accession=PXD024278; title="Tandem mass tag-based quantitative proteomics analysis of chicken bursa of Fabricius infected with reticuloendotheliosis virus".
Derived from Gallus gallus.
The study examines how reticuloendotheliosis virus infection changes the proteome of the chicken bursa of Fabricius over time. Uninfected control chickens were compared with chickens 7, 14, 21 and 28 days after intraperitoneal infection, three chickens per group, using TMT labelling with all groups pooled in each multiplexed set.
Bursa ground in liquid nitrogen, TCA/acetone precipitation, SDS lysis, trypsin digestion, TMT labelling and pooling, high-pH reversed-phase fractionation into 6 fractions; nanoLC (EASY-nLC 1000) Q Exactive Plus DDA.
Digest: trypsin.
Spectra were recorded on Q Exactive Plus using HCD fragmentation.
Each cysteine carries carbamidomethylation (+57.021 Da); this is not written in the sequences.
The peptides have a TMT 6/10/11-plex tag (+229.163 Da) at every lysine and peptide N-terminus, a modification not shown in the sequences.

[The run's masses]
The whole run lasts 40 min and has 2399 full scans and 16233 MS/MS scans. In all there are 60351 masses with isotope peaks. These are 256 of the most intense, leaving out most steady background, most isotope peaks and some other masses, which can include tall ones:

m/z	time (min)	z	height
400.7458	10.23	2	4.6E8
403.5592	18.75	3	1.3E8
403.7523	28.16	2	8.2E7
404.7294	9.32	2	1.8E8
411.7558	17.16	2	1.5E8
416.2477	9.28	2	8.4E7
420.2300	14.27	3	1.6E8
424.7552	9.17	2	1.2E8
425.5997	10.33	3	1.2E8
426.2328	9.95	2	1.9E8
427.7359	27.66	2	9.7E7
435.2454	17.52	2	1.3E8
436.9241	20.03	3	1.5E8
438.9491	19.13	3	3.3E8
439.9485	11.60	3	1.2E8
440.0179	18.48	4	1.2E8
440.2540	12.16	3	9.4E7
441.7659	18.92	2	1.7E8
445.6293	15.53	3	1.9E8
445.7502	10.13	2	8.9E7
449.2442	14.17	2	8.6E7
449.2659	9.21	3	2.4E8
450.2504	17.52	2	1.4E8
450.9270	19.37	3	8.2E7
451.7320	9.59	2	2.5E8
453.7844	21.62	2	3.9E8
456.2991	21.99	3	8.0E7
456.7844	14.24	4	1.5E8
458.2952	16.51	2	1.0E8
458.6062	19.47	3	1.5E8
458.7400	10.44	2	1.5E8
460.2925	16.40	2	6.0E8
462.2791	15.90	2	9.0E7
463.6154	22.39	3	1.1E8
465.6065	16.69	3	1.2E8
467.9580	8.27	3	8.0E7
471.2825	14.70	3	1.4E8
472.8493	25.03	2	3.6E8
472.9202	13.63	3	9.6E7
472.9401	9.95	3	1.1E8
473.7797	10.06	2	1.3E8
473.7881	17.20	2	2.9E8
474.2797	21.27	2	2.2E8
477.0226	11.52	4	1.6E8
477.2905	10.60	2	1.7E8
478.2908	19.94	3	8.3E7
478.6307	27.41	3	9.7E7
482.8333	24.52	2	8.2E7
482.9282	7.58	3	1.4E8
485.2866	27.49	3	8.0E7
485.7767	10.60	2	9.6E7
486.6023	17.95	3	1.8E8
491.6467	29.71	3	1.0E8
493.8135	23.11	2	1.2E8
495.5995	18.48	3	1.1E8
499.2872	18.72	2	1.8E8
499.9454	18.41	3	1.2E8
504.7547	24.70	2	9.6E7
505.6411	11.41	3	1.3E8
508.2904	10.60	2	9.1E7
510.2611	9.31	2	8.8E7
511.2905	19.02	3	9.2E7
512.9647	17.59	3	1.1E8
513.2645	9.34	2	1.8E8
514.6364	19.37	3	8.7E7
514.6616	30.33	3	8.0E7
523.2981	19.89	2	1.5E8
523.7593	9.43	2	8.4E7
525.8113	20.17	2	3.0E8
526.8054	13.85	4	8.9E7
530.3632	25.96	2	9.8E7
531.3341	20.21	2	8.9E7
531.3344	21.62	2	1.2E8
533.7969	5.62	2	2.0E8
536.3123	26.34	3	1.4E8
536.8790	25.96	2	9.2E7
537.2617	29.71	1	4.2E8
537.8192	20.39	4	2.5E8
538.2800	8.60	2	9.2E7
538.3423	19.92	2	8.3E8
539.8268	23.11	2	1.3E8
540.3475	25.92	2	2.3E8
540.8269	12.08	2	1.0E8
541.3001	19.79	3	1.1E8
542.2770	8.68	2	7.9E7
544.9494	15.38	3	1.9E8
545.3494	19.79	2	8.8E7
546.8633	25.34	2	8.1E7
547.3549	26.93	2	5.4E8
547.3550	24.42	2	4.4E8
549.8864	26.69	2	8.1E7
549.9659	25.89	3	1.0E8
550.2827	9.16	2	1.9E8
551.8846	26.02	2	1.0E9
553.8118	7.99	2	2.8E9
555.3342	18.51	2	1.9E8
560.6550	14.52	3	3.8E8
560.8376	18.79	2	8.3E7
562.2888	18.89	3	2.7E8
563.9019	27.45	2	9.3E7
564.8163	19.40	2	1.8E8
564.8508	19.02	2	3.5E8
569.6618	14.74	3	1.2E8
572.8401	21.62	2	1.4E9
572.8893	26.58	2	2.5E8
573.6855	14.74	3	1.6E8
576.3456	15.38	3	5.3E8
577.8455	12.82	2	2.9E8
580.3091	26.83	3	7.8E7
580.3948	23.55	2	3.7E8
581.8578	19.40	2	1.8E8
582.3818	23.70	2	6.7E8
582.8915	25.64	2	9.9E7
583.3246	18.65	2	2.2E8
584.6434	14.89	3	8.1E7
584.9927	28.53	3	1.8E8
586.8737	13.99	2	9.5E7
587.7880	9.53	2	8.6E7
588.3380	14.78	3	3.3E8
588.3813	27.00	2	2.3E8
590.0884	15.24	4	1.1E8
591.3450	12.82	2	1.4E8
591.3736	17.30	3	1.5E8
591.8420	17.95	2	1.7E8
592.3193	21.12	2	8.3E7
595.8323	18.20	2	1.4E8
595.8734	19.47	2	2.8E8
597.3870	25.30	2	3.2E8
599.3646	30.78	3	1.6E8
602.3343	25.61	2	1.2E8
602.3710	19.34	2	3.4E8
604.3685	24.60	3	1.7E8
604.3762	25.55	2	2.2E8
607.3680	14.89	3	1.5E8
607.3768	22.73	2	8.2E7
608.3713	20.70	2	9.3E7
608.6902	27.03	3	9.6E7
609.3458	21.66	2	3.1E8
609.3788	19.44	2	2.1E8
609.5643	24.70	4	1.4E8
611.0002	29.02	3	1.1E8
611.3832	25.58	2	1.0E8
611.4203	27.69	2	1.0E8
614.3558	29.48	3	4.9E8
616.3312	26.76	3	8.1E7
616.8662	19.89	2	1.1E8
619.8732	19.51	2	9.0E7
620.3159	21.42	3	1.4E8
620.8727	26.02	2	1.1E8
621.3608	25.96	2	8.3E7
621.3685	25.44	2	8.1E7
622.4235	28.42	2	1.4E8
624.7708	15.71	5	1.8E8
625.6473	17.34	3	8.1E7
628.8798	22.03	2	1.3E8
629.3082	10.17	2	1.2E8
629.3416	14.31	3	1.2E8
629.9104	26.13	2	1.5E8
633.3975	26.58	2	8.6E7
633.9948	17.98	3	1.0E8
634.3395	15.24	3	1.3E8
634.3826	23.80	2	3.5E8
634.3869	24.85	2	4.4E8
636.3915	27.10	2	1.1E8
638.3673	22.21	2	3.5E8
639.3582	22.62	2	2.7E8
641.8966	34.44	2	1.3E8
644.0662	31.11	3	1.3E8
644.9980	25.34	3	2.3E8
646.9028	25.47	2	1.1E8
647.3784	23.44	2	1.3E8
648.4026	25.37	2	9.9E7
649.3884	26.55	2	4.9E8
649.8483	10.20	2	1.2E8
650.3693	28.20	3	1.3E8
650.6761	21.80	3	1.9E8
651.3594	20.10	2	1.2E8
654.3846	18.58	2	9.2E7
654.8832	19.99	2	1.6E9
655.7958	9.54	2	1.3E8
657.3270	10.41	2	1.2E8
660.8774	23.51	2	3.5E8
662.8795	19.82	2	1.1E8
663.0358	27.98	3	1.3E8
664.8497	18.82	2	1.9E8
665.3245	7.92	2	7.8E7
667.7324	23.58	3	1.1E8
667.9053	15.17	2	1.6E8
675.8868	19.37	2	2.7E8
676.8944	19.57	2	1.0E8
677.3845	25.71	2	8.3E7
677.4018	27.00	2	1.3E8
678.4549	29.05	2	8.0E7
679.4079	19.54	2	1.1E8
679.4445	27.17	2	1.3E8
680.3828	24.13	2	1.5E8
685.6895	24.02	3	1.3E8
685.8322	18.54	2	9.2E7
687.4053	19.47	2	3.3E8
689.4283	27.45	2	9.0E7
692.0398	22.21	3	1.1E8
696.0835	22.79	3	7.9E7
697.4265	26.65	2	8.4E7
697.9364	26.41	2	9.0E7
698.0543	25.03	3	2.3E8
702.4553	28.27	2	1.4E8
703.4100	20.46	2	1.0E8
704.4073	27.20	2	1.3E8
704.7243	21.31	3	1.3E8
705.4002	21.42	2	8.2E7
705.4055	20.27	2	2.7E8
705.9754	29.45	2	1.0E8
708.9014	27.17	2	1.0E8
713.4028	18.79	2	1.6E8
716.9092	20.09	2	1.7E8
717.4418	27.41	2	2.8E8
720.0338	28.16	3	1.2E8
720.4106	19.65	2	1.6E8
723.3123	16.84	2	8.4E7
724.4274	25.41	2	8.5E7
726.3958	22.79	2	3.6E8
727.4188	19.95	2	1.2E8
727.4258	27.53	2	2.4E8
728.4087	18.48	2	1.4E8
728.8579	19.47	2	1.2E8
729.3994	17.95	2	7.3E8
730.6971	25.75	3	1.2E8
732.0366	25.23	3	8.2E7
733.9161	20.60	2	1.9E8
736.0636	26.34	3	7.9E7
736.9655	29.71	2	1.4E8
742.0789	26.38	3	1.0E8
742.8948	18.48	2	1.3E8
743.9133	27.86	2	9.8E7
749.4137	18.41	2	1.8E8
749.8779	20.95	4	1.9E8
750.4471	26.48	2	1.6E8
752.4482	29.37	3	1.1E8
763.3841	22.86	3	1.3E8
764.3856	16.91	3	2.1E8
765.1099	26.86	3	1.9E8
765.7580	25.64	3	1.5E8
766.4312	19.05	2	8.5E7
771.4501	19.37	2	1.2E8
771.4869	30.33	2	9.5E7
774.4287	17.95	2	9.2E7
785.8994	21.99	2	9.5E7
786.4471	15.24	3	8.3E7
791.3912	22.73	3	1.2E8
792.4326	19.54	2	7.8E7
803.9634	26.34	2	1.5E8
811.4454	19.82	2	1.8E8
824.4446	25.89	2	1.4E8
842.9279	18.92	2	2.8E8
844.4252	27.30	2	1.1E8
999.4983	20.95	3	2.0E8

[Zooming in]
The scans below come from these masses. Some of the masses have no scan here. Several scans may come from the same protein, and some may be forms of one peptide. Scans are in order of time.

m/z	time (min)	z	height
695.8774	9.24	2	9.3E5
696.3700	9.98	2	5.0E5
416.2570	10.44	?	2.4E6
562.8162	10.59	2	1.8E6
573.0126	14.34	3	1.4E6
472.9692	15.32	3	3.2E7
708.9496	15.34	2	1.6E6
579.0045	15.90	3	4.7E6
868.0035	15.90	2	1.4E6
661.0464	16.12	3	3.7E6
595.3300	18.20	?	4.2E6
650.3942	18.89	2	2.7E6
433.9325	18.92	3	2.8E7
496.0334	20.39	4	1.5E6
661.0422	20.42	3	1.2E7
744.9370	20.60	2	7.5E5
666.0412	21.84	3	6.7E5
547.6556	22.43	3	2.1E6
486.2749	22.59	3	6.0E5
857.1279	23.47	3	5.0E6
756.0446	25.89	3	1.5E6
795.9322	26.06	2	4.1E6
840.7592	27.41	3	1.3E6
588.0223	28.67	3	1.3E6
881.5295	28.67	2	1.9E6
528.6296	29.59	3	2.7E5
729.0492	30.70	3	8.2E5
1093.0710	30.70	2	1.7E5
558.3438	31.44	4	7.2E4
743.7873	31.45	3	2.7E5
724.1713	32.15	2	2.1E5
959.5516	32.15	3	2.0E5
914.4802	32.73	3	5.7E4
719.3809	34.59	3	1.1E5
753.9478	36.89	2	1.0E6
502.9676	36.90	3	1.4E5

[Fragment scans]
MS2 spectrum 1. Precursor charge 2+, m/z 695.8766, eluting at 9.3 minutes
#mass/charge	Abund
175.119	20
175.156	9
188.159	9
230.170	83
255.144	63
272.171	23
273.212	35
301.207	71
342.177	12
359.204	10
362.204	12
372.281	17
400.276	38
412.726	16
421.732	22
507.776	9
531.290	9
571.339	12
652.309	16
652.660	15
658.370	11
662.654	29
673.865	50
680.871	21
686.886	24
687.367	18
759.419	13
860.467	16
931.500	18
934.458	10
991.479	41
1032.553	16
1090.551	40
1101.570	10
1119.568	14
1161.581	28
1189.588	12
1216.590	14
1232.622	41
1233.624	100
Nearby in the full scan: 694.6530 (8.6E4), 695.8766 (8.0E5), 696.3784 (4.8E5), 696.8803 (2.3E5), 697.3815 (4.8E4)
Interpretation: AVGNSTTATSPR
Match confidence: very high
Source protein: TGF-beta activated kinase 1 (MAP3K7) binding protein 2 (TAB2, A0A8V0XYF8)
Fragment annotation:
230.170,intact tag
301.207,b1
255.144,y2-NH3
991.479,y10
1090.551,y11
400.276,b2
273.212,a1
272.171,y2
175.119,y1
687.367,prec-NH3 2+
931.500,b8
372.281,a2
860.467,b7
1032.553,b9
759.419,b6
571.339,b4
342.177,y3-NH3
658.370,b5
359.204,y3
934.458,y9
1101.570,b10-H2O
531.290,y5

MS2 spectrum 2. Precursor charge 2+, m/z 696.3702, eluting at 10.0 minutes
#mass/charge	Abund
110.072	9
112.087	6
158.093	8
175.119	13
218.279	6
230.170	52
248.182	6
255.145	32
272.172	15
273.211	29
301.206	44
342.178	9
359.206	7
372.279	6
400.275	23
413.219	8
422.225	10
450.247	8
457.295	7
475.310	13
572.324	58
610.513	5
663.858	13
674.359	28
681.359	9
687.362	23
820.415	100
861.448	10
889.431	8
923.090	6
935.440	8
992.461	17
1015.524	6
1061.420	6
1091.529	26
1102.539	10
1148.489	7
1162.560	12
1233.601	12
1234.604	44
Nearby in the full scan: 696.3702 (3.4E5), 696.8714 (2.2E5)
Relative to scan 1, the neutral mass is about 0.99 Da heavier. Shared peaks include scan 1's b1, b2, y1, y2 and y3. Moved by the same mass: scan 1's b4 to 572.324, b7 to 861.448, y9 to 935.440, y10 to 992.461, y11 to 1091.529.
Interpretation: AVGN(+0.98)STTATSPR
Match confidence: very high
Source protein: TGF-beta activated kinase 1 (MAP3K7) binding protein 2 (TAB2, A0A8V0XYF8)
Fragment annotation:
820.415,y8
572.324,b4
230.170,intact tag
301.206,b1
255.145,y2-NH3
273.211,a1
1091.529,y11
687.362,prec-H2O 2+
400.275,b2
992.461,y10
272.172,y2
175.119,y1
861.448,b7
342.178,y3-NH3
158.093,y1-NH3
935.440,y9
359.206,y3
457.295,b3
112.087,immonium R-NH3
1015.524,b9-H2O
372.279,a2

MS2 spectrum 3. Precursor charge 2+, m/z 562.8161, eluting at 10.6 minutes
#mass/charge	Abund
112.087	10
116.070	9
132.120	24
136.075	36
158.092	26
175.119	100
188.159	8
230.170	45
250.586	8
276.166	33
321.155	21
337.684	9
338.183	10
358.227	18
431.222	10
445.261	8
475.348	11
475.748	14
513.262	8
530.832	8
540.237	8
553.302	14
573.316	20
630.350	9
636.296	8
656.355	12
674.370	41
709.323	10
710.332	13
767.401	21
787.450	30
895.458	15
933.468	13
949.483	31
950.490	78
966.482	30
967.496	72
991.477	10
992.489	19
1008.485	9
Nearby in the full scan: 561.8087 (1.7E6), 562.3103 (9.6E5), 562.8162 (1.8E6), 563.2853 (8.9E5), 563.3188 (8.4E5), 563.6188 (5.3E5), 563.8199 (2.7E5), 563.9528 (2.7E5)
Interpretation: QSQTLYR
Match confidence: high
Source protein: Fibulin-2 (FBLN2, A0A8V1A9U7)
Fragment annotation:
175.119,y1
230.170,intact tag
674.370,b4
136.075,immonium Y
787.450,b5
158.092,y1-NH3
767.401,y6
321.155,y2-NH3
573.316,b3
358.227,b1
656.355,b4-H2O
338.183,y2
112.087,immonium R-NH3
445.261,b2

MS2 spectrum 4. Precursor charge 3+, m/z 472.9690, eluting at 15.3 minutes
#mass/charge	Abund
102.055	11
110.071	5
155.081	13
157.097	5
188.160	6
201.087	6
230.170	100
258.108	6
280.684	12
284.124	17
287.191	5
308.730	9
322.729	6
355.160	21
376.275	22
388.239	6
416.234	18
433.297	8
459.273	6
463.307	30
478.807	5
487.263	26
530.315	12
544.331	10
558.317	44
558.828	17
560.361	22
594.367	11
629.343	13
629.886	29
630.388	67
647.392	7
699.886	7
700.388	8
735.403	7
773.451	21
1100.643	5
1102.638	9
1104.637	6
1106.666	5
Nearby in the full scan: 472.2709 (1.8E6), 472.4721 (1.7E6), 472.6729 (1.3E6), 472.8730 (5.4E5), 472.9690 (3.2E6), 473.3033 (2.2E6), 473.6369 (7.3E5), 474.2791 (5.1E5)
Interpretation: GKPGWGK
Match confidence: high
Source protein: Nuclear respiratory factor 1 (NRF1, A0A8V0XUY2)
Fragment annotation:
230.170,intact tag
376.275,y1
773.451,y5
433.297,y2
322.729,b2 2+
287.191,b1

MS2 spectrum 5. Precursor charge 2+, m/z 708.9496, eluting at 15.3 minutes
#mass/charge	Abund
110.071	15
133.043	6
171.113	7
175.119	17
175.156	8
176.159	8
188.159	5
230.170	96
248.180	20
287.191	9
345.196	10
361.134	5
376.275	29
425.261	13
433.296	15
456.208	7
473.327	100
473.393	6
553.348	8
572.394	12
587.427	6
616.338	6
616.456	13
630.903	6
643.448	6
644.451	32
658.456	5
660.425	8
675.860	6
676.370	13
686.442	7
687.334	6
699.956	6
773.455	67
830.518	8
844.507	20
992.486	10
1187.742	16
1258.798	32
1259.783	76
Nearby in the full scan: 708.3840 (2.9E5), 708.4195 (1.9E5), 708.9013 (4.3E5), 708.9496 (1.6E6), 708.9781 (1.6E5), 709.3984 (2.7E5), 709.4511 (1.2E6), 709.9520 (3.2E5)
The same neutral mass as scan 4, in a different charge state and at about the same time. Shared peaks include that scan's b1, y1, y2 and y5.
Interpretation: GKPGWGK
Match confidence: high
Source protein: Nuclear respiratory factor 1 (NRF1, A0A8V0XUY2)
Fragment annotation:
230.170,intact tag
773.455,y5
644.451,b2
376.275,y1
433.296,y2
616.456,a2
287.191,b1

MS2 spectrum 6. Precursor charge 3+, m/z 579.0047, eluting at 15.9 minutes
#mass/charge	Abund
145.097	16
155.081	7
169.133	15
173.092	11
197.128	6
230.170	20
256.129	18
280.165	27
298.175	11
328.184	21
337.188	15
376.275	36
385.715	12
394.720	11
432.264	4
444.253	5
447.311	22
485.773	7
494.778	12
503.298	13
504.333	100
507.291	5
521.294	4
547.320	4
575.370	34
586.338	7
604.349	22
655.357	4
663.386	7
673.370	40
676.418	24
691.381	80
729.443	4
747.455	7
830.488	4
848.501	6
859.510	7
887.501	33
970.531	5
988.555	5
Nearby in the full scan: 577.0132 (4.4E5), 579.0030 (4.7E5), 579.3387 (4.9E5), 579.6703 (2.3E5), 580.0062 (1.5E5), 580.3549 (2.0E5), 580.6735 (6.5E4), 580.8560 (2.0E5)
Interpretation: TTATSPVTATAGAK
Match confidence: very high
Source protein: Microtubule-associated protein (MAP4, A0A8V1A3F3)
Fragment annotation:
504.333,y3
691.381,b5
673.370,b5-H2O
376.275,y1
575.370,y4
887.501,b7
280.165,int PVT-H2O
676.418,y5
604.349,b4
447.311,y2
230.170,intact tag
145.097,int TA-CO
169.133,int PV-CO
503.298,b3
173.092,int TA
298.175,int PVT
859.510,a7
747.455,y6
586.338,b4-H2O
155.081,int TA-H2O
663.386,a5
197.128,int PV
848.501,y7
970.531,b8-H2O
988.555,b8
432.264,b2
729.443,y6-H2O
830.488,y7-H2O

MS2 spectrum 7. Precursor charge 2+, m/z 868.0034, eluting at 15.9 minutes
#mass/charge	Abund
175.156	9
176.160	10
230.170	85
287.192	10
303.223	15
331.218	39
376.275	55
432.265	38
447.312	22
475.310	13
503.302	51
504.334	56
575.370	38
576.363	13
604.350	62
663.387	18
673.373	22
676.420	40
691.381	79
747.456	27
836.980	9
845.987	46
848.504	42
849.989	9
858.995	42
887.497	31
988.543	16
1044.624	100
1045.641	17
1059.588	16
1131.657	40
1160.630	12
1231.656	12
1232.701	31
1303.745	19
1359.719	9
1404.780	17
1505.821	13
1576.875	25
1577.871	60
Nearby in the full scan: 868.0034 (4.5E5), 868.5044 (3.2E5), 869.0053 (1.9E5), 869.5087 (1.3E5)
The same neutral mass as scan 6, in a different charge state and at about the same time. Recurring here: scan 6's b8, y1, y2, y3, y4, y5, y6 and y7.
Interpretation: TTATSPVTATAGAK
Match confidence: very high
Source protein: Microtubule-associated protein (MAP4, A0A8V1A3F3)
Fragment annotation:
1044.624,y9
230.170,intact tag
691.381,b5
604.350,b4
504.334,y3
376.275,y1
503.302,b3
858.995,prec-H2O 2+
848.504,y7
1131.657,y10
676.420,y5
331.218,b1
575.370,y4
432.265,b2
1232.701,y11
887.497,b7
747.456,y6
447.312,y2
673.373,b5-H2O
1303.745,y12
663.387,a5
1404.780,y13
988.543,b8
1059.588,b9
303.223,a1
475.310,a3
1160.630,b10
1359.719,b13

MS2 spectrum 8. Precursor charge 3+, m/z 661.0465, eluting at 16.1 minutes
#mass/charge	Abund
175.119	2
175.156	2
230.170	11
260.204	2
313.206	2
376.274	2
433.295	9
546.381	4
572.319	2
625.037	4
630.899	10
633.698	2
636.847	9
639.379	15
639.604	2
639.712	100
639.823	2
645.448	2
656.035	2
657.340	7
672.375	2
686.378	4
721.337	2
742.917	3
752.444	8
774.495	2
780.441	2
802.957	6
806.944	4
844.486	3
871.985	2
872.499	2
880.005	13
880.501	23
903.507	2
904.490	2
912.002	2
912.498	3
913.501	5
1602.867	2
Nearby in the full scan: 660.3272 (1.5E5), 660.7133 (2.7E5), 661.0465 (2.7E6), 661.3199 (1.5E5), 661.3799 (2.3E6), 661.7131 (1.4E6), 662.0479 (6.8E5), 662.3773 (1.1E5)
Interpretation: M(+15.99)TQDKEEVIGK
Match confidence: very high
Source protein: Pro-apoptotic WT1 regulator (PAWR, A0A8V0YLI1)
Fragment annotation:
639.712,prec-CH4SO 3+
230.170,intact tag
630.899,y7 2+
433.295,y2
752.444,y9 2+
657.340,b4-CH4SO
802.957,y10 2+
546.381,y3
774.495,y5
376.274,y1
721.337,b4
645.448,y4

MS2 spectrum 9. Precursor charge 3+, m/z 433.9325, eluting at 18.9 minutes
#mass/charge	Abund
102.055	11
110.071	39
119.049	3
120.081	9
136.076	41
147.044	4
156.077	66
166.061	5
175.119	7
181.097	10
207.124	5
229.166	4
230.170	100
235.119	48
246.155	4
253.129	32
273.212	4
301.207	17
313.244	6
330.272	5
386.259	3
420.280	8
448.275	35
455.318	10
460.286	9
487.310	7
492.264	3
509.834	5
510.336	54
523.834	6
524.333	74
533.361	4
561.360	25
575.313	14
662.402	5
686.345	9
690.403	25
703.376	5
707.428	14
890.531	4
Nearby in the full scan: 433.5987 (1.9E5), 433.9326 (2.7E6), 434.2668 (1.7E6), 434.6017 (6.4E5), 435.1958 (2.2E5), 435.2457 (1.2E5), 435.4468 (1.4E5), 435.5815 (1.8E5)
Interpretation: AFLEKPH
Match confidence: very high
Source protein: Low molecular weight phosphotyrosine protein phosphatase (ACP1, Q5ZKG5)
Fragment annotation:
230.170,intact tag
524.333,b5 2+
156.077,y1
235.119,y2-H2O
110.071,immonium H
448.275,b2
253.129,y2
690.403,b4
561.360,b3
301.207,b1
102.055,immonium E
455.318,int KP
120.081,immonium F
420.280,a2
487.310,int EK
662.402,a4
273.212,a1
533.361,a3

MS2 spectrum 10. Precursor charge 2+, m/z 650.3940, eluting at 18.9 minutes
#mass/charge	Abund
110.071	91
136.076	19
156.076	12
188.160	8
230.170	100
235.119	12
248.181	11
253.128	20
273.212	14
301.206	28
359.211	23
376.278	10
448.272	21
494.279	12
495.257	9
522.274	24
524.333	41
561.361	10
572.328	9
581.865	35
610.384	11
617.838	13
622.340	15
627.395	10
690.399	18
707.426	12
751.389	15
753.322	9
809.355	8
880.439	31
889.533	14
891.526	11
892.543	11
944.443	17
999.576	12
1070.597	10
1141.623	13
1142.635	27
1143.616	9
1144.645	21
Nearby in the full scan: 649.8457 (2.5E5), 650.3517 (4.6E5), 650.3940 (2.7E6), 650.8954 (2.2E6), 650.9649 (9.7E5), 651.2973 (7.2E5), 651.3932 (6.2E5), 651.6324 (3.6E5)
The same neutral mass as scan 9, in a different charge state and at about the same time. The peaks in common include that scan's b1, b2, b3, b4, b5 2+, y1 and y2.
Interpretation: AFLEKPH
Match confidence: very high
Source protein: Low molecular weight phosphotyrosine protein phosphatase (ACP1, Q5ZKG5)
Fragment annotation:
230.170,intact tag
110.071,immonium H
524.333,b5 2+
301.206,b1
448.272,b2
253.128,y2
690.399,b4
273.212,a1
999.576,y6
235.119,y2-H2O
156.076,y1
610.384,y3
561.361,b3

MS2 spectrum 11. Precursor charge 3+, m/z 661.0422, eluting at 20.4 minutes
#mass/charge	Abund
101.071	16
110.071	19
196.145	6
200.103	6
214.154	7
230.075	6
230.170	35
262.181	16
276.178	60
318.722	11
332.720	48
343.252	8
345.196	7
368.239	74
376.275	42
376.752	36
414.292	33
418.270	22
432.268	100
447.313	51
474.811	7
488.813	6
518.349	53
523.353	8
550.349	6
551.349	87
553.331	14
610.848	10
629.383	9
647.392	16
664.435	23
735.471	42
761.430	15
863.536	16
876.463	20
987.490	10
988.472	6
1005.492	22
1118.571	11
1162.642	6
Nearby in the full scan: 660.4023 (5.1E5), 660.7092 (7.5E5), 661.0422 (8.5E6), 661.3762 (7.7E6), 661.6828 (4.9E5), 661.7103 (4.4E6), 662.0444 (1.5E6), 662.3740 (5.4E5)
Interpretation: IAHLAQIEDNEAAK
Match confidence: very high
Source protein: Structural maintenance of chromosomes flexible hinge domain-containing protein 1 (SMCHD1, A0A8V0X257)
Fragment annotation:
432.268,b6 2+
551.349,b3
368.239,b5 2+
276.178,b3 2+
518.349,y3
447.313,y2
332.720,b4 2+
376.275,y1
735.471,b5
230.170,intact tag
414.292,b2
664.435,b4
876.463,y6
110.071,immonium H
863.536,b6
101.071,immonium Q
647.392,y4
761.430,y5
553.331,b8 2+
987.490,y7-H2O
610.848,b9 2+
629.383,y4-H2O
343.252,b1
523.353,a3
488.813,b7 2+
200.103,int AQ
230.075,int DN
988.472,y7-NH3

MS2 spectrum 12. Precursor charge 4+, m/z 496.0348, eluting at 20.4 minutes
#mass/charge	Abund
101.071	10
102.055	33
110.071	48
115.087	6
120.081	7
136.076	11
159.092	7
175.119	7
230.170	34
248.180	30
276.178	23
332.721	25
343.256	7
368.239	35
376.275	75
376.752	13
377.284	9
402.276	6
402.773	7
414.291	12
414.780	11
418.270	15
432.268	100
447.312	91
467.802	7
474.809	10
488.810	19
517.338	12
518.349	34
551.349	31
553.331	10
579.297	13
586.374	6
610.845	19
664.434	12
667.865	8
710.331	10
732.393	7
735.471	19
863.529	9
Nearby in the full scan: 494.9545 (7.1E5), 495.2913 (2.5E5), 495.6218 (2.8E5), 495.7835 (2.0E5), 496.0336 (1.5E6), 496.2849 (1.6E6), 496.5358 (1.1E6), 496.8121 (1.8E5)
Same neutral mass as scan 11, at another charge and at about the same time. The peaks in common include scan 11's b6, b6 2+, b7 2+, b8 2+, b9 2+, y1, y2 and y3.
Interpretation: IAHLAQIEDNEAAK
Match confidence: very high
Source protein: Structural maintenance of chromosomes flexible hinge domain-containing protein 1 (SMCHD1, A0A8V0X257)
Fragment annotation:
432.268,b6 2+
447.312,y2
376.275,y1
110.071,immonium H
368.239,b5 2+
230.170,intact tag
518.349,y3
102.055,immonium E
551.349,b3
332.721,b4 2+
276.178,b3 2+
488.810,b7 2+
735.471,b5
610.845,b9 2+
664.434,b4
414.291,b2
101.071,immonium Q
553.331,b8 2+
863.529,b6
667.865,b10 2+
343.256,b1
732.393,b11 2+

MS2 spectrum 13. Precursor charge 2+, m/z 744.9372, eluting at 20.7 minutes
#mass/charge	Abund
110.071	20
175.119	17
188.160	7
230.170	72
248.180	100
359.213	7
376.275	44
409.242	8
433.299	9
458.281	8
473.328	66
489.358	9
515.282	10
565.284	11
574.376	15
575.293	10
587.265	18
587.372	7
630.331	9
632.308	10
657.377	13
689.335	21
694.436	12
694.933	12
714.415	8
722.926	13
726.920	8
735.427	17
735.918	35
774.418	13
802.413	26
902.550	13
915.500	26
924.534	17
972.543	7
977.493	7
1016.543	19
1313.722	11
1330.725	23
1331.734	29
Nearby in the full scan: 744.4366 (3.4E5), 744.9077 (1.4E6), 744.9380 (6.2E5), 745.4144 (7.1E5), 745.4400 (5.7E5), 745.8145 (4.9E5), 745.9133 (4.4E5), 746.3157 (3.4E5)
Interpretation: SEENLLTPK
Match confidence: very high
Source protein: Rho GTPase activating protein N/AflII-2 (A1KXK7)
Fragment annotation:
230.170,intact tag
473.328,y2
376.275,y1
915.500,b6
802.413,b5
689.335,b4
1016.543,b7
574.376,y3
774.418,a5
575.293,b3

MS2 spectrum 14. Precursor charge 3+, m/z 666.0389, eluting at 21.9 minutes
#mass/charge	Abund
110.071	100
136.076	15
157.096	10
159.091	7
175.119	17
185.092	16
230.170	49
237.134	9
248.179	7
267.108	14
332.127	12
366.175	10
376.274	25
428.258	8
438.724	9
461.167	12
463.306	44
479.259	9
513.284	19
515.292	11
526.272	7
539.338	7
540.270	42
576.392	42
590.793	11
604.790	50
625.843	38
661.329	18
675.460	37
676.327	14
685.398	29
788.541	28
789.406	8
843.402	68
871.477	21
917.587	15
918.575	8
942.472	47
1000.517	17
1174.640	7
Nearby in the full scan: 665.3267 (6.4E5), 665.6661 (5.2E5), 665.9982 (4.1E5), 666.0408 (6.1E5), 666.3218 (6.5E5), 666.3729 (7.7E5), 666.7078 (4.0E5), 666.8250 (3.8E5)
Interpretation: PADSQDVHELVLSK
Match confidence: very high
Source protein: Structural maintenance of chromosomes flexible hinge domain-containing protein 1 (SMCHD1, A0A8V0X257)
Fragment annotation:
110.071,immonium H
843.402,b6
604.790,b9 2+
230.170,intact tag
942.472,b7
463.306,y2
576.392,y3
540.270,b8 2+
675.460,y4
788.541,y5
376.274,y1
513.284,b3
661.329,b10 2+
917.587,y6
267.108,int HE
366.175,int VHE
237.134,int VH
479.259,int VHEL

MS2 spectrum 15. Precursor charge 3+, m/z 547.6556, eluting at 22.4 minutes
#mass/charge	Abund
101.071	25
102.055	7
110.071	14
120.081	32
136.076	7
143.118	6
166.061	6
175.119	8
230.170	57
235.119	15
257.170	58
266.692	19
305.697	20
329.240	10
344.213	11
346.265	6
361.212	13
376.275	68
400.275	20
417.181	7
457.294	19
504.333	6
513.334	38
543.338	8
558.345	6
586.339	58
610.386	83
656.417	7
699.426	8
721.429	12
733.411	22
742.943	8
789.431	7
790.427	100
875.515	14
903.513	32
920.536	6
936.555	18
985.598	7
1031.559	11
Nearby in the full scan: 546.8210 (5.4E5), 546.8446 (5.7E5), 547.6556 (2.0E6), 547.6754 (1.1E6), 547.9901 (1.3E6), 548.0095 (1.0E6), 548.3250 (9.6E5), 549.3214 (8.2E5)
Interpretation: NLEFGLQPHK
Match confidence: very high
Source protein: G/T mismatch-specific thymine DNA glycosylase (5-MCDG, Q9PUA4)
Fragment annotation:
790.427,b5
610.386,y3
376.275,y1
257.170,y2 2+
586.339,b3
230.170,intact tag
513.334,y2
120.081,immonium F
903.513,b6
101.071,immonium Q
733.411,b4
305.697,y3 2+
457.294,b2
235.119,int PH
875.515,a6
110.071,immonium H
361.212,y4-NH3 2+
344.213,b1
102.055,immonium E
558.345,a3

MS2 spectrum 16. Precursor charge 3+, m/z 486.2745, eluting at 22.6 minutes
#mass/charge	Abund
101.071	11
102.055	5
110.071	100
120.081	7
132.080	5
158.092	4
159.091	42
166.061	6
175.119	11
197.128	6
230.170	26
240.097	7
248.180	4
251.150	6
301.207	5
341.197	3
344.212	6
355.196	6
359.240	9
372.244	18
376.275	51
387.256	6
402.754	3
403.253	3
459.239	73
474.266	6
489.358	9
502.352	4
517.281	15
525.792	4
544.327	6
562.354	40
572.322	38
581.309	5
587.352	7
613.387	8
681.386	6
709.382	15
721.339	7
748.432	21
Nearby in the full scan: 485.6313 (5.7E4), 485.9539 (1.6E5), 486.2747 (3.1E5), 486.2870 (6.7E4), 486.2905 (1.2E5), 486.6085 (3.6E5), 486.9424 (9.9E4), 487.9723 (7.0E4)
Interpretation: NDIHWWK
Match confidence: very high
Source protein: Tyrosine-protein kinase (TEC, F1NZY8)
Fragment annotation:
110.071,immonium H
459.239,b2
376.275,y1
159.091,immonium W
562.354,y2
572.322,b3
230.170,intact tag
748.432,y3
709.382,b4
355.196,b4 2+
681.386,a4
251.150,int IH
544.327,a3
344.212,b1

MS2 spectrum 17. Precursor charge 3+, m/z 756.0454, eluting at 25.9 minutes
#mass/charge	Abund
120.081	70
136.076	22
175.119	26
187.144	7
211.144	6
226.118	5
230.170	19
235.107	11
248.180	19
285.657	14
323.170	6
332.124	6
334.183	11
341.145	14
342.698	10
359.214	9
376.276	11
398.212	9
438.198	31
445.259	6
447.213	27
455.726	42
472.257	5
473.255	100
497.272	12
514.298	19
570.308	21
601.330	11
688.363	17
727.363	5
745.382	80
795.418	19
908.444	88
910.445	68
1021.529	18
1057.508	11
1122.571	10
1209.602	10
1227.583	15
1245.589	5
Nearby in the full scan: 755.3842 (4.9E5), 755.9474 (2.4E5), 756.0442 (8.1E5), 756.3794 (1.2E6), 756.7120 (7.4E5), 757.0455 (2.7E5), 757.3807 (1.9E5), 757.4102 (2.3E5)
Interpretation: ENPPQDFSTLYGSSPLER
Match confidence: very high
Source protein: Mediator of RNA polymerase II transcription subunit 1 (MED1, E1BUI5)
Fragment annotation:
473.255,b2
908.444,y8
745.382,y7
120.081,immonium F
910.445,b6
438.198,int PPQD
175.119,y1
136.076,immonium Y
570.308,b3
795.418,b5
230.170,intact tag
514.298,y4
1021.529,y9
688.363,y6
1227.583,b9-H2O
341.145,int PQD
497.272,y4-NH3
235.107,int FS
1057.508,b7
601.330,y5
1122.571,y10
1209.602,y11
359.214,b1
323.170,int PPQ
445.259,a2
211.144,int PL
1245.589,b9
226.118,int PQ

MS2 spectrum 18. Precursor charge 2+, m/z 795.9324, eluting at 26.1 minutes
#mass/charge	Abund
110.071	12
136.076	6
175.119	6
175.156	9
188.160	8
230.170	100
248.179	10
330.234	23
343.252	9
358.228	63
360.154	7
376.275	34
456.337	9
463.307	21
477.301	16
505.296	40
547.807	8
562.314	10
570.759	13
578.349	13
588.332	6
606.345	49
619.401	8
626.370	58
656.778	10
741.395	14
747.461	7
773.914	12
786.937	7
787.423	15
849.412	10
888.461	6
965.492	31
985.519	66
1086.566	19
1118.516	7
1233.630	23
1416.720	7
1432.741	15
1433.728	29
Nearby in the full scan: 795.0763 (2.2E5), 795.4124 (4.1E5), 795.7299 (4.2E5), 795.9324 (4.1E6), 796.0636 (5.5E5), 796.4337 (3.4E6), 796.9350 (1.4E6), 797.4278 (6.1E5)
Interpretation: QFTPFDYSK
Match confidence: very high
Source protein: Exosome complex component 10 (EXOSC10, A0A8V0ZSG2)
Fragment annotation:
230.170,intact tag
985.519,y6
358.228,b1
626.370,y3
606.345,b3
505.296,b2
376.275,y1
965.492,b6
330.234,a1
1233.630,y8
463.307,y2
1086.566,y7
477.301,a2
787.423,prec-NH3 2+
741.395,y4
578.349,a3
360.154,int PFD
588.332,b3-H2O
888.461,y5
136.076,immonium Y

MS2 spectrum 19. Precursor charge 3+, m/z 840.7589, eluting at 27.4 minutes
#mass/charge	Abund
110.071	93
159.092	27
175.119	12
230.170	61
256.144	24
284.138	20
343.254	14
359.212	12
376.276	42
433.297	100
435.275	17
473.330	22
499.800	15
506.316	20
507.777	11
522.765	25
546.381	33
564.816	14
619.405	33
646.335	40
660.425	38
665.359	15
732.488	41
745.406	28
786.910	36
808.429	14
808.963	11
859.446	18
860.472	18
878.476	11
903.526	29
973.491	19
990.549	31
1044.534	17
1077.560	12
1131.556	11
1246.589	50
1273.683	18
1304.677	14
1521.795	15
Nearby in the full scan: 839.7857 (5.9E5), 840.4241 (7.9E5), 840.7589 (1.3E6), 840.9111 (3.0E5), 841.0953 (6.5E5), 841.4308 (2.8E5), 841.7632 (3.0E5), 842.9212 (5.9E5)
Interpretation: SSNQVNNASDPWSGWNIGK picked at isotope +1
Match confidence: very high
Source protein: Sorting nexin (SNX9, A0A8V0XPM1)
Fragment annotation:
433.297,y2
230.170,intact tag
1246.589,b10
376.276,y1
646.335,b4
660.425,y4
546.381,y3
990.549,y7
903.526,y6
745.406,b5
159.092,immonium W
256.144,int PW-CO
284.138,int PW
973.491,b7
859.446,b6
1273.683,y9
1044.534,b8
1131.556,b9

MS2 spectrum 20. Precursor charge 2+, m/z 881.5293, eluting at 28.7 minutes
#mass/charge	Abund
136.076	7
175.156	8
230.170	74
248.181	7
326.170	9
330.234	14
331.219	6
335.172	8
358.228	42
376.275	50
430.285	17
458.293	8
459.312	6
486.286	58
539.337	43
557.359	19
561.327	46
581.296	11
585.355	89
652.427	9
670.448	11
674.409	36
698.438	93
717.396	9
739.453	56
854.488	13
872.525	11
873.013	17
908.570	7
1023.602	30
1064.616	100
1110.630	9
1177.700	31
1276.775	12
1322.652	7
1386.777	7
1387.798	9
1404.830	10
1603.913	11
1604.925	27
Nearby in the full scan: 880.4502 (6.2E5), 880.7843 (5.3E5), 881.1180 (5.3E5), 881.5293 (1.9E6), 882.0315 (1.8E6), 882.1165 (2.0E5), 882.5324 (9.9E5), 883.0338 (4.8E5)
Interpretation: QQVLPLDSIYK
Match confidence: very high
Source protein: Structural maintenance of chromosomes flexible hinge domain-containing protein 1 (SMCHD1, A0A8V0X257)
Fragment annotation:
1064.616,y7
698.438,b4
585.355,b3
230.170,intact tag
486.286,b2
739.453,y4
376.275,y1
539.337,y2
358.228,b1
1177.700,y8
1023.602,b7
557.359,a3
873.013,prec-NH3 2+
330.234,a1
854.488,y5
1276.775,y9
670.448,a4
872.525,prec-H2O 2+
1404.830,y10
326.170,int PLD
1387.798,y10-NH3
1110.630,b8
652.427,y3
458.293,a2
908.570,b6
1386.777,b10
136.076,immonium Y

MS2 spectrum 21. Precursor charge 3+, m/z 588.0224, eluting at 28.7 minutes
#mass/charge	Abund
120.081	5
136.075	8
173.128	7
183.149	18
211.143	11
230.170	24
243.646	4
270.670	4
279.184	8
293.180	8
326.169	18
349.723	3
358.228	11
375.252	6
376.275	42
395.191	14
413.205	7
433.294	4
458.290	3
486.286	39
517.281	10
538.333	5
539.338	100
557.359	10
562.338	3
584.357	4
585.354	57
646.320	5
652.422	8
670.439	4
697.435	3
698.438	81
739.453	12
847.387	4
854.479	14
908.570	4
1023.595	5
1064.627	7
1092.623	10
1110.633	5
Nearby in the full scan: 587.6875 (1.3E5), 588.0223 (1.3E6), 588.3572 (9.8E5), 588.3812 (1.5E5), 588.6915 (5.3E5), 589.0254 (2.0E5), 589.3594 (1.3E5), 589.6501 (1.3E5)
The same neutral mass as scan 20, in a different charge state and at about the same time. The peaks in common include scan 20's b6, b7, b8, y1, y2, y3, y4 and y5.
Interpretation: QQVLPLDSIYK
Match confidence: very high
Source protein: Structural maintenance of chromosomes flexible hinge domain-containing protein 1 (SMCHD1, A0A8V0X257)
Fragment annotation:
539.338,y2
698.438,b4
585.354,b3
376.275,y1
486.286,b2
230.170,intact tag
326.169,int PLD
183.149,int LP-CO
854.479,y5
739.453,y4
211.143,int LP
358.228,b1
557.359,a3
1092.623,b8-H2O
652.422,y3
136.075,immonium Y
413.205,int PLDS
1023.595,b7
1110.633,b8
670.439,a4
908.570,b6
458.290,a2

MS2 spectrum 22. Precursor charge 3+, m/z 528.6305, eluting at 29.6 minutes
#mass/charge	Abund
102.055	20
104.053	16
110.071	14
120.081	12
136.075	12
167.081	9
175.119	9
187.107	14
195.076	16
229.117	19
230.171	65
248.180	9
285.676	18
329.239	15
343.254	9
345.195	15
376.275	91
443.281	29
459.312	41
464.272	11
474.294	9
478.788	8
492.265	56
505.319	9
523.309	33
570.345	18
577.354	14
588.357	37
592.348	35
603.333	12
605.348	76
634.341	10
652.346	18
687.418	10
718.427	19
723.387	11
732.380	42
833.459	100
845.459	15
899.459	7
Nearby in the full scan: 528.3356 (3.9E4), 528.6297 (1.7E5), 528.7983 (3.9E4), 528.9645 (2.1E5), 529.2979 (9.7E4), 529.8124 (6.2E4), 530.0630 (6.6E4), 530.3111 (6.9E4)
Interpretation: DFLLDVEM(+15.99)K
Match confidence: very high
Source protein: Fibulin-2 (FBLN2, A0A8V1A9U7)
Fragment annotation:
833.459,b5
376.275,y1
605.348,b3
230.171,intact tag
492.265,b2
459.312,y2-CH4SO
588.357,y3-CH4SO
523.309,y2
102.055,immonium E
718.427,b4
229.117,int LD
652.346,y3
104.053,immonium M
345.195,b1
577.354,a3
120.081,immonium F
464.272,a2
634.341,y3-H2O
687.418,y4-CH4SO

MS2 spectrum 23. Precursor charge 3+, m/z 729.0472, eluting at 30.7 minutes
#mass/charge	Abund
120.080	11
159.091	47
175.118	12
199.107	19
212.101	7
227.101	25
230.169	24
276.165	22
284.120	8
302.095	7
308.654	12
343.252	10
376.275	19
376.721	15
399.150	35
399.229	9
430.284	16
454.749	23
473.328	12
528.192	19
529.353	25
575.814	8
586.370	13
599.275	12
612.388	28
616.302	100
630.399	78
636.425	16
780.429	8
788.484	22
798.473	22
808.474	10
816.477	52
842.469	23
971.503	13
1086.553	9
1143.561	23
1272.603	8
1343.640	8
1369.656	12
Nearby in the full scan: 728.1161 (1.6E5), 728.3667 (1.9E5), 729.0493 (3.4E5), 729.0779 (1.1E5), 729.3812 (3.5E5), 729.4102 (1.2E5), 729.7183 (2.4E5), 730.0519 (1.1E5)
Interpretation: LSVTWPEGDELLPNETR
Match confidence: very high
Source protein: Structural maintenance of chromosomes flexible hinge domain-containing protein 1 (SMCHD1, A0A8V0X257)
Fragment annotation:
616.302,y5
630.399,b4
816.477,b5
159.091,immonium W
399.150,int PEGD
612.388,b4-H2O
227.101,int PE
529.353,b3
230.169,intact tag
842.469,y7
1143.561,y10
798.473,b5-H2O
788.484,a5
276.165,y2
528.192,int PEGDE
199.107,int PE-CO
430.284,b2
971.503,y8
175.118,y1
599.275,y5-NH3
308.654,y5 2+
1369.656,y12
343.252,b1
1272.603,y11
302.095,int EGD
212.101,int PN

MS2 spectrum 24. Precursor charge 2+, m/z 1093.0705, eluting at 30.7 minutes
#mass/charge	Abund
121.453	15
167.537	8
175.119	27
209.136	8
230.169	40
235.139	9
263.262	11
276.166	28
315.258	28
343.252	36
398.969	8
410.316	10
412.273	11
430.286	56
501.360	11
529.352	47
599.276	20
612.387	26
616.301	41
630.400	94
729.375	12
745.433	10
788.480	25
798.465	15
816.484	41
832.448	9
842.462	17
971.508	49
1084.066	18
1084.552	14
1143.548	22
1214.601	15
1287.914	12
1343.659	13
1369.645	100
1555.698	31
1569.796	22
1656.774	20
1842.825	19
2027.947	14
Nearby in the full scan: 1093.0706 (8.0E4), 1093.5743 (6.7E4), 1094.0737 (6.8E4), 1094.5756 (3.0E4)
Same neutral mass as scan 23, in a different charge state and at about the same time. Recurring here: scan 23's b5, y1, y2, y5, y7, y8, y10 and y12.
Interpretation: LSVTWPEGDELLPNETR
Match confidence: very high
Source protein: Structural maintenance of chromosomes flexible hinge domain-containing protein 1 (SMCHD1, A0A8V0X257)
Fragment annotation:
1369.645,y12
630.400,b4
430.286,b2
971.508,y8
529.352,b3
616.301,y5
816.484,b5
230.169,intact tag
343.252,b1
1555.698,y13
276.166,y2
315.258,a1
175.119,y1
612.387,b4-H2O
788.480,a5
1143.548,y10
1569.796,b12
1656.774,y14
599.276,y5-NH3
1084.066,prec-H2O 2+
842.462,y7
798.465,b5-H2O
1214.601,b9
1084.552,prec-NH3 2+
1343.659,b10
729.375,y6
501.360,a3
412.273,b2-H2O

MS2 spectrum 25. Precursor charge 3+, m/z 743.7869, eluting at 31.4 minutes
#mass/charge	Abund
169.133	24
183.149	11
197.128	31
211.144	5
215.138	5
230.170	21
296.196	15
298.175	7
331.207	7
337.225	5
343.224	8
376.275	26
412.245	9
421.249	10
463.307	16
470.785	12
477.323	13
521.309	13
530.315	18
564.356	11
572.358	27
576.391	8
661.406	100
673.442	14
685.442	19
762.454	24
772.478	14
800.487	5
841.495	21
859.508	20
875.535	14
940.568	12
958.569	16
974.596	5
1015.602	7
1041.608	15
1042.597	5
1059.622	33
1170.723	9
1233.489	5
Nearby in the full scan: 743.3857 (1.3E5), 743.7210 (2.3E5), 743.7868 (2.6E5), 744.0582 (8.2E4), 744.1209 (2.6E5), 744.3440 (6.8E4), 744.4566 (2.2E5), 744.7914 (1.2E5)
Interpretation: SVGVLSSVTPVVLTPSTK
Match confidence: very high
Source protein: Rho GTPase activating protein N/AflII-2 (A1KXK7)
Fragment annotation:
661.406,y4
1059.622,b9
197.128,int PV
572.358,b4
376.275,y1
762.454,y5
169.133,int PV-CO
841.495,b7-H2O
230.170,intact tag
859.508,b7
685.442,b5
958.569,b8
296.196,int PVV
1041.608,b9-H2O
772.478,b6
875.535,y6
477.323,y2
940.568,b8-H2O
564.356,y3
1170.723,y9
298.175,int VTP
331.207,y4 2+
974.596,y7
215.138,int LT

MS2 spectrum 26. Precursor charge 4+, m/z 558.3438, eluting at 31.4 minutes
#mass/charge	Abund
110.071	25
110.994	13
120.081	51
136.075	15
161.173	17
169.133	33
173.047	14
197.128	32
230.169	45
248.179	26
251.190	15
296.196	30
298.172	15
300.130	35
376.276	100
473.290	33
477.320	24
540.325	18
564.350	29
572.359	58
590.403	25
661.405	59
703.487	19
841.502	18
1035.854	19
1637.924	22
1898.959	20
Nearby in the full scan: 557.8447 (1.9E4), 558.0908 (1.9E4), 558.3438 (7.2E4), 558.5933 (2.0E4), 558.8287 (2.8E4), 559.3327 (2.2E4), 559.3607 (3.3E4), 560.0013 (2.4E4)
Interpretation: SVGVLSSVTPVVLTPSTK picked at isotope +1
Match confidence: high
Source protein: Rho GTPase activating protein N/AflII-2 (A1KXK7)
Fragment annotation:
376.276,y1
661.405,y4
572.359,b4
230.169,intact tag
473.290,b3
296.196,int PVV
564.350,y3
477.320,y2
841.502,b7-H2O
298.172,int VTP

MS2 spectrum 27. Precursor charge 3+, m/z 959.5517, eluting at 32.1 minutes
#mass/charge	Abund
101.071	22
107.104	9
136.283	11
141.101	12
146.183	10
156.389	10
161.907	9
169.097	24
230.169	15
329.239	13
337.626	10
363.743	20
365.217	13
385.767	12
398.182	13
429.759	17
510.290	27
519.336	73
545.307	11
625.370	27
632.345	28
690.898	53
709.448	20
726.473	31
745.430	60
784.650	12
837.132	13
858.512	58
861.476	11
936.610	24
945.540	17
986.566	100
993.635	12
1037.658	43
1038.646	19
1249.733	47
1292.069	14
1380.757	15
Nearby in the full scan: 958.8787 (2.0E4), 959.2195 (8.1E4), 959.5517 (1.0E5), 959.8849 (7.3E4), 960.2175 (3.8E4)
Interpretation: VSESLLQPAILDMPDTPIPPKR picked at isotope +1
Match confidence: very high
Source protein: Structural maintenance of chromosomes flexible hinge domain-containing protein 1 (SMCHD1, A0A8V0X257)
Fragment annotation:
986.566,b7
519.336,y7 2+
745.430,b5
858.512,b6
690.898,y10 2+
1249.733,y9
1037.658,y7
726.473,y4
632.345,b4
625.370,y9 2+
510.290,int PAILD
169.097,int PA
936.610,y6
101.071,immonium Q
709.448,y4-NH3
363.743,y4 2+
945.540,y15 2+
230.169,intact tag
329.239,b1
141.101,int PA-CO
545.307,b3

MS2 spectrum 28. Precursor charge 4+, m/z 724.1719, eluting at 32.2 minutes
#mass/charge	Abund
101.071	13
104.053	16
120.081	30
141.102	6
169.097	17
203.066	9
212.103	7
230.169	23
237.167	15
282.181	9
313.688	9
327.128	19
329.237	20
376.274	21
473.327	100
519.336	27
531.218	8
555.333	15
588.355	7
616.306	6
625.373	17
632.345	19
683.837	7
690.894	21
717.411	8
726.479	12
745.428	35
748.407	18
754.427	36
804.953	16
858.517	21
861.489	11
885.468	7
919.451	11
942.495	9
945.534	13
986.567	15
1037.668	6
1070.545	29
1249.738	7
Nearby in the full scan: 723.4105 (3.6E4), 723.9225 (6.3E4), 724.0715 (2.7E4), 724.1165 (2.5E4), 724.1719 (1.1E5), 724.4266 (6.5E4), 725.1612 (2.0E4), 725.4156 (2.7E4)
Interpretation: VSESLLQP(+15.99)AILDMPDTPIPPKR picked at isotope +2
Match confidence: moderate
Source protein: Structural maintenance of chromosomes flexible hinge domain-containing protein 1 (SMCHD1, A0A8V0X257), if the peptide is right
Fragment annotation:
745.428,b5
519.336,y7 2+
230.169,intact tag
858.517,b6
690.894,y10 2+
329.237,b1
632.345,b4
748.407,y11 2+
625.373,y9 2+
104.053,immonium M
804.953,y12 2+
986.567,b7
101.071,immonium Q
726.479,y4
861.489,y13 2+
1249.738,y9
1037.668,y7

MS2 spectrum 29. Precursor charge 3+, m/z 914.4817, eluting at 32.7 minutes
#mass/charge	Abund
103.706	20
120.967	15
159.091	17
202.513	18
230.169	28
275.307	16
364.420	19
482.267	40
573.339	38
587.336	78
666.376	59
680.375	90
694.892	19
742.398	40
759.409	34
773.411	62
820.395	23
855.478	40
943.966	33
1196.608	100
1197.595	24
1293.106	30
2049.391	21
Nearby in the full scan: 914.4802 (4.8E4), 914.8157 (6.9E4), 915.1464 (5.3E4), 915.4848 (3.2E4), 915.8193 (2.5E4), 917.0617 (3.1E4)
Interpretation: ESCKPIWWPEDIPWANVR
Match confidence: high
Source protein: Nuclear respiratory factor 1 (NRF1, A0A8V0XUY2)
Fragment annotation:
1196.608,y10
680.375,b7 2+
587.336,b6 2+
773.411,b8 2+
742.398,y6
482.267,b4 2+
855.478,y7
943.966,b11 2+
230.169,intact tag
159.091,immonium W

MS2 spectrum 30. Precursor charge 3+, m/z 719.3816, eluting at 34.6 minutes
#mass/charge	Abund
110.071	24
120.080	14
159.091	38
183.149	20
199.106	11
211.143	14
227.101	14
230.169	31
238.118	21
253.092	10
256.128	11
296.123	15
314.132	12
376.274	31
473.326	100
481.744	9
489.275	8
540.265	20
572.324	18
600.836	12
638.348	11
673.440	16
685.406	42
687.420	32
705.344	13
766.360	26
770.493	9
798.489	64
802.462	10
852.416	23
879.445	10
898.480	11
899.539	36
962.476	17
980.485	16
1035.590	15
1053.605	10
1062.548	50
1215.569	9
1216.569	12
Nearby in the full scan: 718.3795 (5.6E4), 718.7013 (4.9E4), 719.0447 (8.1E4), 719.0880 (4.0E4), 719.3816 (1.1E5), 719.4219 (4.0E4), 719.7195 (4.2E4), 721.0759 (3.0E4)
Interpretation: M(+15.99)YPELTLPLFSEVSQR picked at isotope +1
Match confidence: very high
Source protein: FRY microtubule binding protein (FRY, A0A8V0XWB0)
Fragment annotation:
1062.548,y9
230.169,intact tag
766.360,b4
852.416,y7
540.265,b2
962.476,b6-H2O
980.485,b6
120.080,immonium F
705.344,y6
879.445,b5
489.275,y4

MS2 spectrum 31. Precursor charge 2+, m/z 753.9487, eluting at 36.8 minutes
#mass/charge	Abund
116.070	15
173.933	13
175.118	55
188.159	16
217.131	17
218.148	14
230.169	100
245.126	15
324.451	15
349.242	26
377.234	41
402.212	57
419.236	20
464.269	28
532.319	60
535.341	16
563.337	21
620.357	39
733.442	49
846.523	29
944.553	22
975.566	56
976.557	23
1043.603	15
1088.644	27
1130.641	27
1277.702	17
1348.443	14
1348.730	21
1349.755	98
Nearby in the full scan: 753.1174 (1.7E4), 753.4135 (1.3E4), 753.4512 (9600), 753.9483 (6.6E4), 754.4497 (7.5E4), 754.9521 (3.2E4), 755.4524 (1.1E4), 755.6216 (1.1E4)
Interpretation: FSVGLLELPFR
Match confidence: very high
Source protein: Structural maintenance of chromosomes flexible hinge domain-containing protein 1 (SMCHD1, A0A8V0X257)
Fragment annotation:
230.169,intact tag
532.319,y4
402.212,y3-NH3
975.566,b7
175.118,y1
733.442,b5
377.234,b1
620.357,b4
846.523,b6
464.269,b2
1088.644,b8
1130.641,y10
349.242,a1
944.553,y8
563.337,b3
419.236,y3
217.131,int PF-CO
535.341,a3
1043.603,y9
245.126,int PF

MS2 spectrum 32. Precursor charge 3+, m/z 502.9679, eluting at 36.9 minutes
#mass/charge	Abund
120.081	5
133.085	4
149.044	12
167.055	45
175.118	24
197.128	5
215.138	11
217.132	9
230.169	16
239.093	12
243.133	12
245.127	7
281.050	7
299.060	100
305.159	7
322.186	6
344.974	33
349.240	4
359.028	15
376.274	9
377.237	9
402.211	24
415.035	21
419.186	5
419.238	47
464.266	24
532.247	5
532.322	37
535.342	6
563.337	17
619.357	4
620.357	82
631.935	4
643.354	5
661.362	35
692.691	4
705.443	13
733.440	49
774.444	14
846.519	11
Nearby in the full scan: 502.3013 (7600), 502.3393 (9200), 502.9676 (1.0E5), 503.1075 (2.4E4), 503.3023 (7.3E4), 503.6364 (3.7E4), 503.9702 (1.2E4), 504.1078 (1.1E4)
Same neutral mass as scan 31, at another charge and at about the same time. Recurring here: scan 31's b2, b3, b4, b5, b6, y1, y3 and y4.
Interpretation: FSVGLLELPFR
Match confidence: very high
Source protein: Structural maintenance of chromosomes flexible hinge domain-containing protein 1 (SMCHD1, A0A8V0X257)
Fragment annotation:
620.357,b4
733.440,b5
419.238,y3
532.322,y4
661.362,y5
175.118,y1
402.211,y3-NH3
464.266,b2
563.337,b3
230.169,intact tag
774.444,y6
705.443,a5
243.133,int LE
846.519,b6
215.138,int LE-CO
217.132,int PF-CO
377.237,b1
305.159,y2-NH3
245.127,int PF
535.342,a3
322.186,y2
120.081,immonium F
643.354,y5-H2O
349.240,a1

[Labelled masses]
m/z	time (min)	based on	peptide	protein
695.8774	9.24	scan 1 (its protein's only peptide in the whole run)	AVGNSTTATSPR	TAB2 (rests on one peptide)
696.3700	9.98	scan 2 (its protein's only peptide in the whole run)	AVGN(+0.98)STTATSPR	TAB2 (rests on one peptide)
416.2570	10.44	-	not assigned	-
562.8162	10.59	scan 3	QSQTLYR	FBLN2
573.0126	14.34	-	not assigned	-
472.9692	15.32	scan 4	GKPGWGK	NRF1
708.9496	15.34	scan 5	GKPGWGK	NRF1
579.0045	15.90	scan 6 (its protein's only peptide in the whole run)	TTATSPVTATAGAK	MAP4 (rests on one peptide)
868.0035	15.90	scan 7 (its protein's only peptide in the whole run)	TTATSPVTATAGAK	MAP4 (rests on one peptide)
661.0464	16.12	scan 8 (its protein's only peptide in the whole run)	M(+15.99)TQDKEEVIGK	PAWR (rests on one peptide)
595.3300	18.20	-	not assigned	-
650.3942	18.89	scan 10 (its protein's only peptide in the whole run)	AFLEKPH	ACP1 (rests on one peptide)
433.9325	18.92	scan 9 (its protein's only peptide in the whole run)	AFLEKPH	ACP1 (rests on one peptide)
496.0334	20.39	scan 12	IAHLAQIEDNEAAK	SMCHD1
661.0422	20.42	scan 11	IAHLAQIEDNEAAK	SMCHD1
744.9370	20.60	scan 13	SEENLLTPK	Rho GTPase activating protein N/AflII-2 (A1KXK7)
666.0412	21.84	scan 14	PADSQDVHELVLSK	SMCHD1
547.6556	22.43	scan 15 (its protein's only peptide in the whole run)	NLEFGLQPHK	5-MCDG (rests on one peptide)
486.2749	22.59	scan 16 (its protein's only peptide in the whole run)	NDIHWWK	TEC (rests on one peptide)
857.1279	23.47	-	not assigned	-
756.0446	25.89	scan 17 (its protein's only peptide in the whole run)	ENPPQDFSTLYGSSPLER	MED1 (rests on one peptide)
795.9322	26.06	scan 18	QFTPFDYSK	EXOSC10
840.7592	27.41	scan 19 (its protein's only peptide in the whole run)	SSNQVNNASDPWSGWNIGK picked at isotope +1	SNX9 (rests on one peptide)
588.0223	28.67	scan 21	QQVLPLDSIYK	SMCHD1
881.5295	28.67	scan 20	QQVLPLDSIYK	SMCHD1
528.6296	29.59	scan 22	DFLLDVEM(+15.99)K	FBLN2
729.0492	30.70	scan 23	LSVTWPEGDELLPNETR	SMCHD1
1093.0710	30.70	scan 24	LSVTWPEGDELLPNETR	SMCHD1
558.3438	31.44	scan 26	SVGVLSSVTPVVLTPSTK picked at isotope +1	Rho GTPase activating protein N/AflII-2 (A1KXK7)
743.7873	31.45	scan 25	SVGVLSSVTPVVLTPSTK	Rho GTPase activating protein N/AflII-2 (A1KXK7)
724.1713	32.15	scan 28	VSESLLQP(+15.99)AILDMPDTPIPPKR picked at isotope +2 (uncertain)	SMCHD1, if the peptide is right
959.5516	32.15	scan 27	VSESLLQPAILDMPDTPIPPKR picked at isotope +1	SMCHD1
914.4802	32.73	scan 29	ESCKPIWWPEDIPWANVR	NRF1
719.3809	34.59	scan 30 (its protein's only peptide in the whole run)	M(+15.99)YPELTLPLFSEVSQR picked at isotope +1	FRY (rests on one peptide)
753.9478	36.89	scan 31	FSVGLLELPFR	SMCHD1
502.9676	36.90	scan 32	FSVGLLELPFR	SMCHD1

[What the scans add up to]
- Scans 3 and 22: 2 peptides of Fibulin-2 (FBLN2, A0A8V1A9U7). These scans cover residues 420-426 and 1165-1173 of its 1196 residues.
- Scans 4, 5 and 29: 2 peptides of Nuclear respiratory factor 1 (NRF1, A0A8V0XUY2). These scans cover residues 220-244 of its 551 residues.
- Scans 11, 12, 14, 20, 21, 23, 24, 27, 31 and 32: 6 peptides of Structural maintenance of chromosomes flexible hinge domain-containing protein 1 (SMCHD1, A0A8V0X257). These scans cover residues 253-266, 692-708, 825-835, 1723-1736, 1768-1778 and 1964-1985 of its 2031 residues. Scan 28 may belong here too.
- Scans 13, 25 and 26: 2 peptides of Rho GTPase activating protein N/AflII-2 (A1KXK7). These scans cover residues 282-299 and 479-487 of its 992 residues.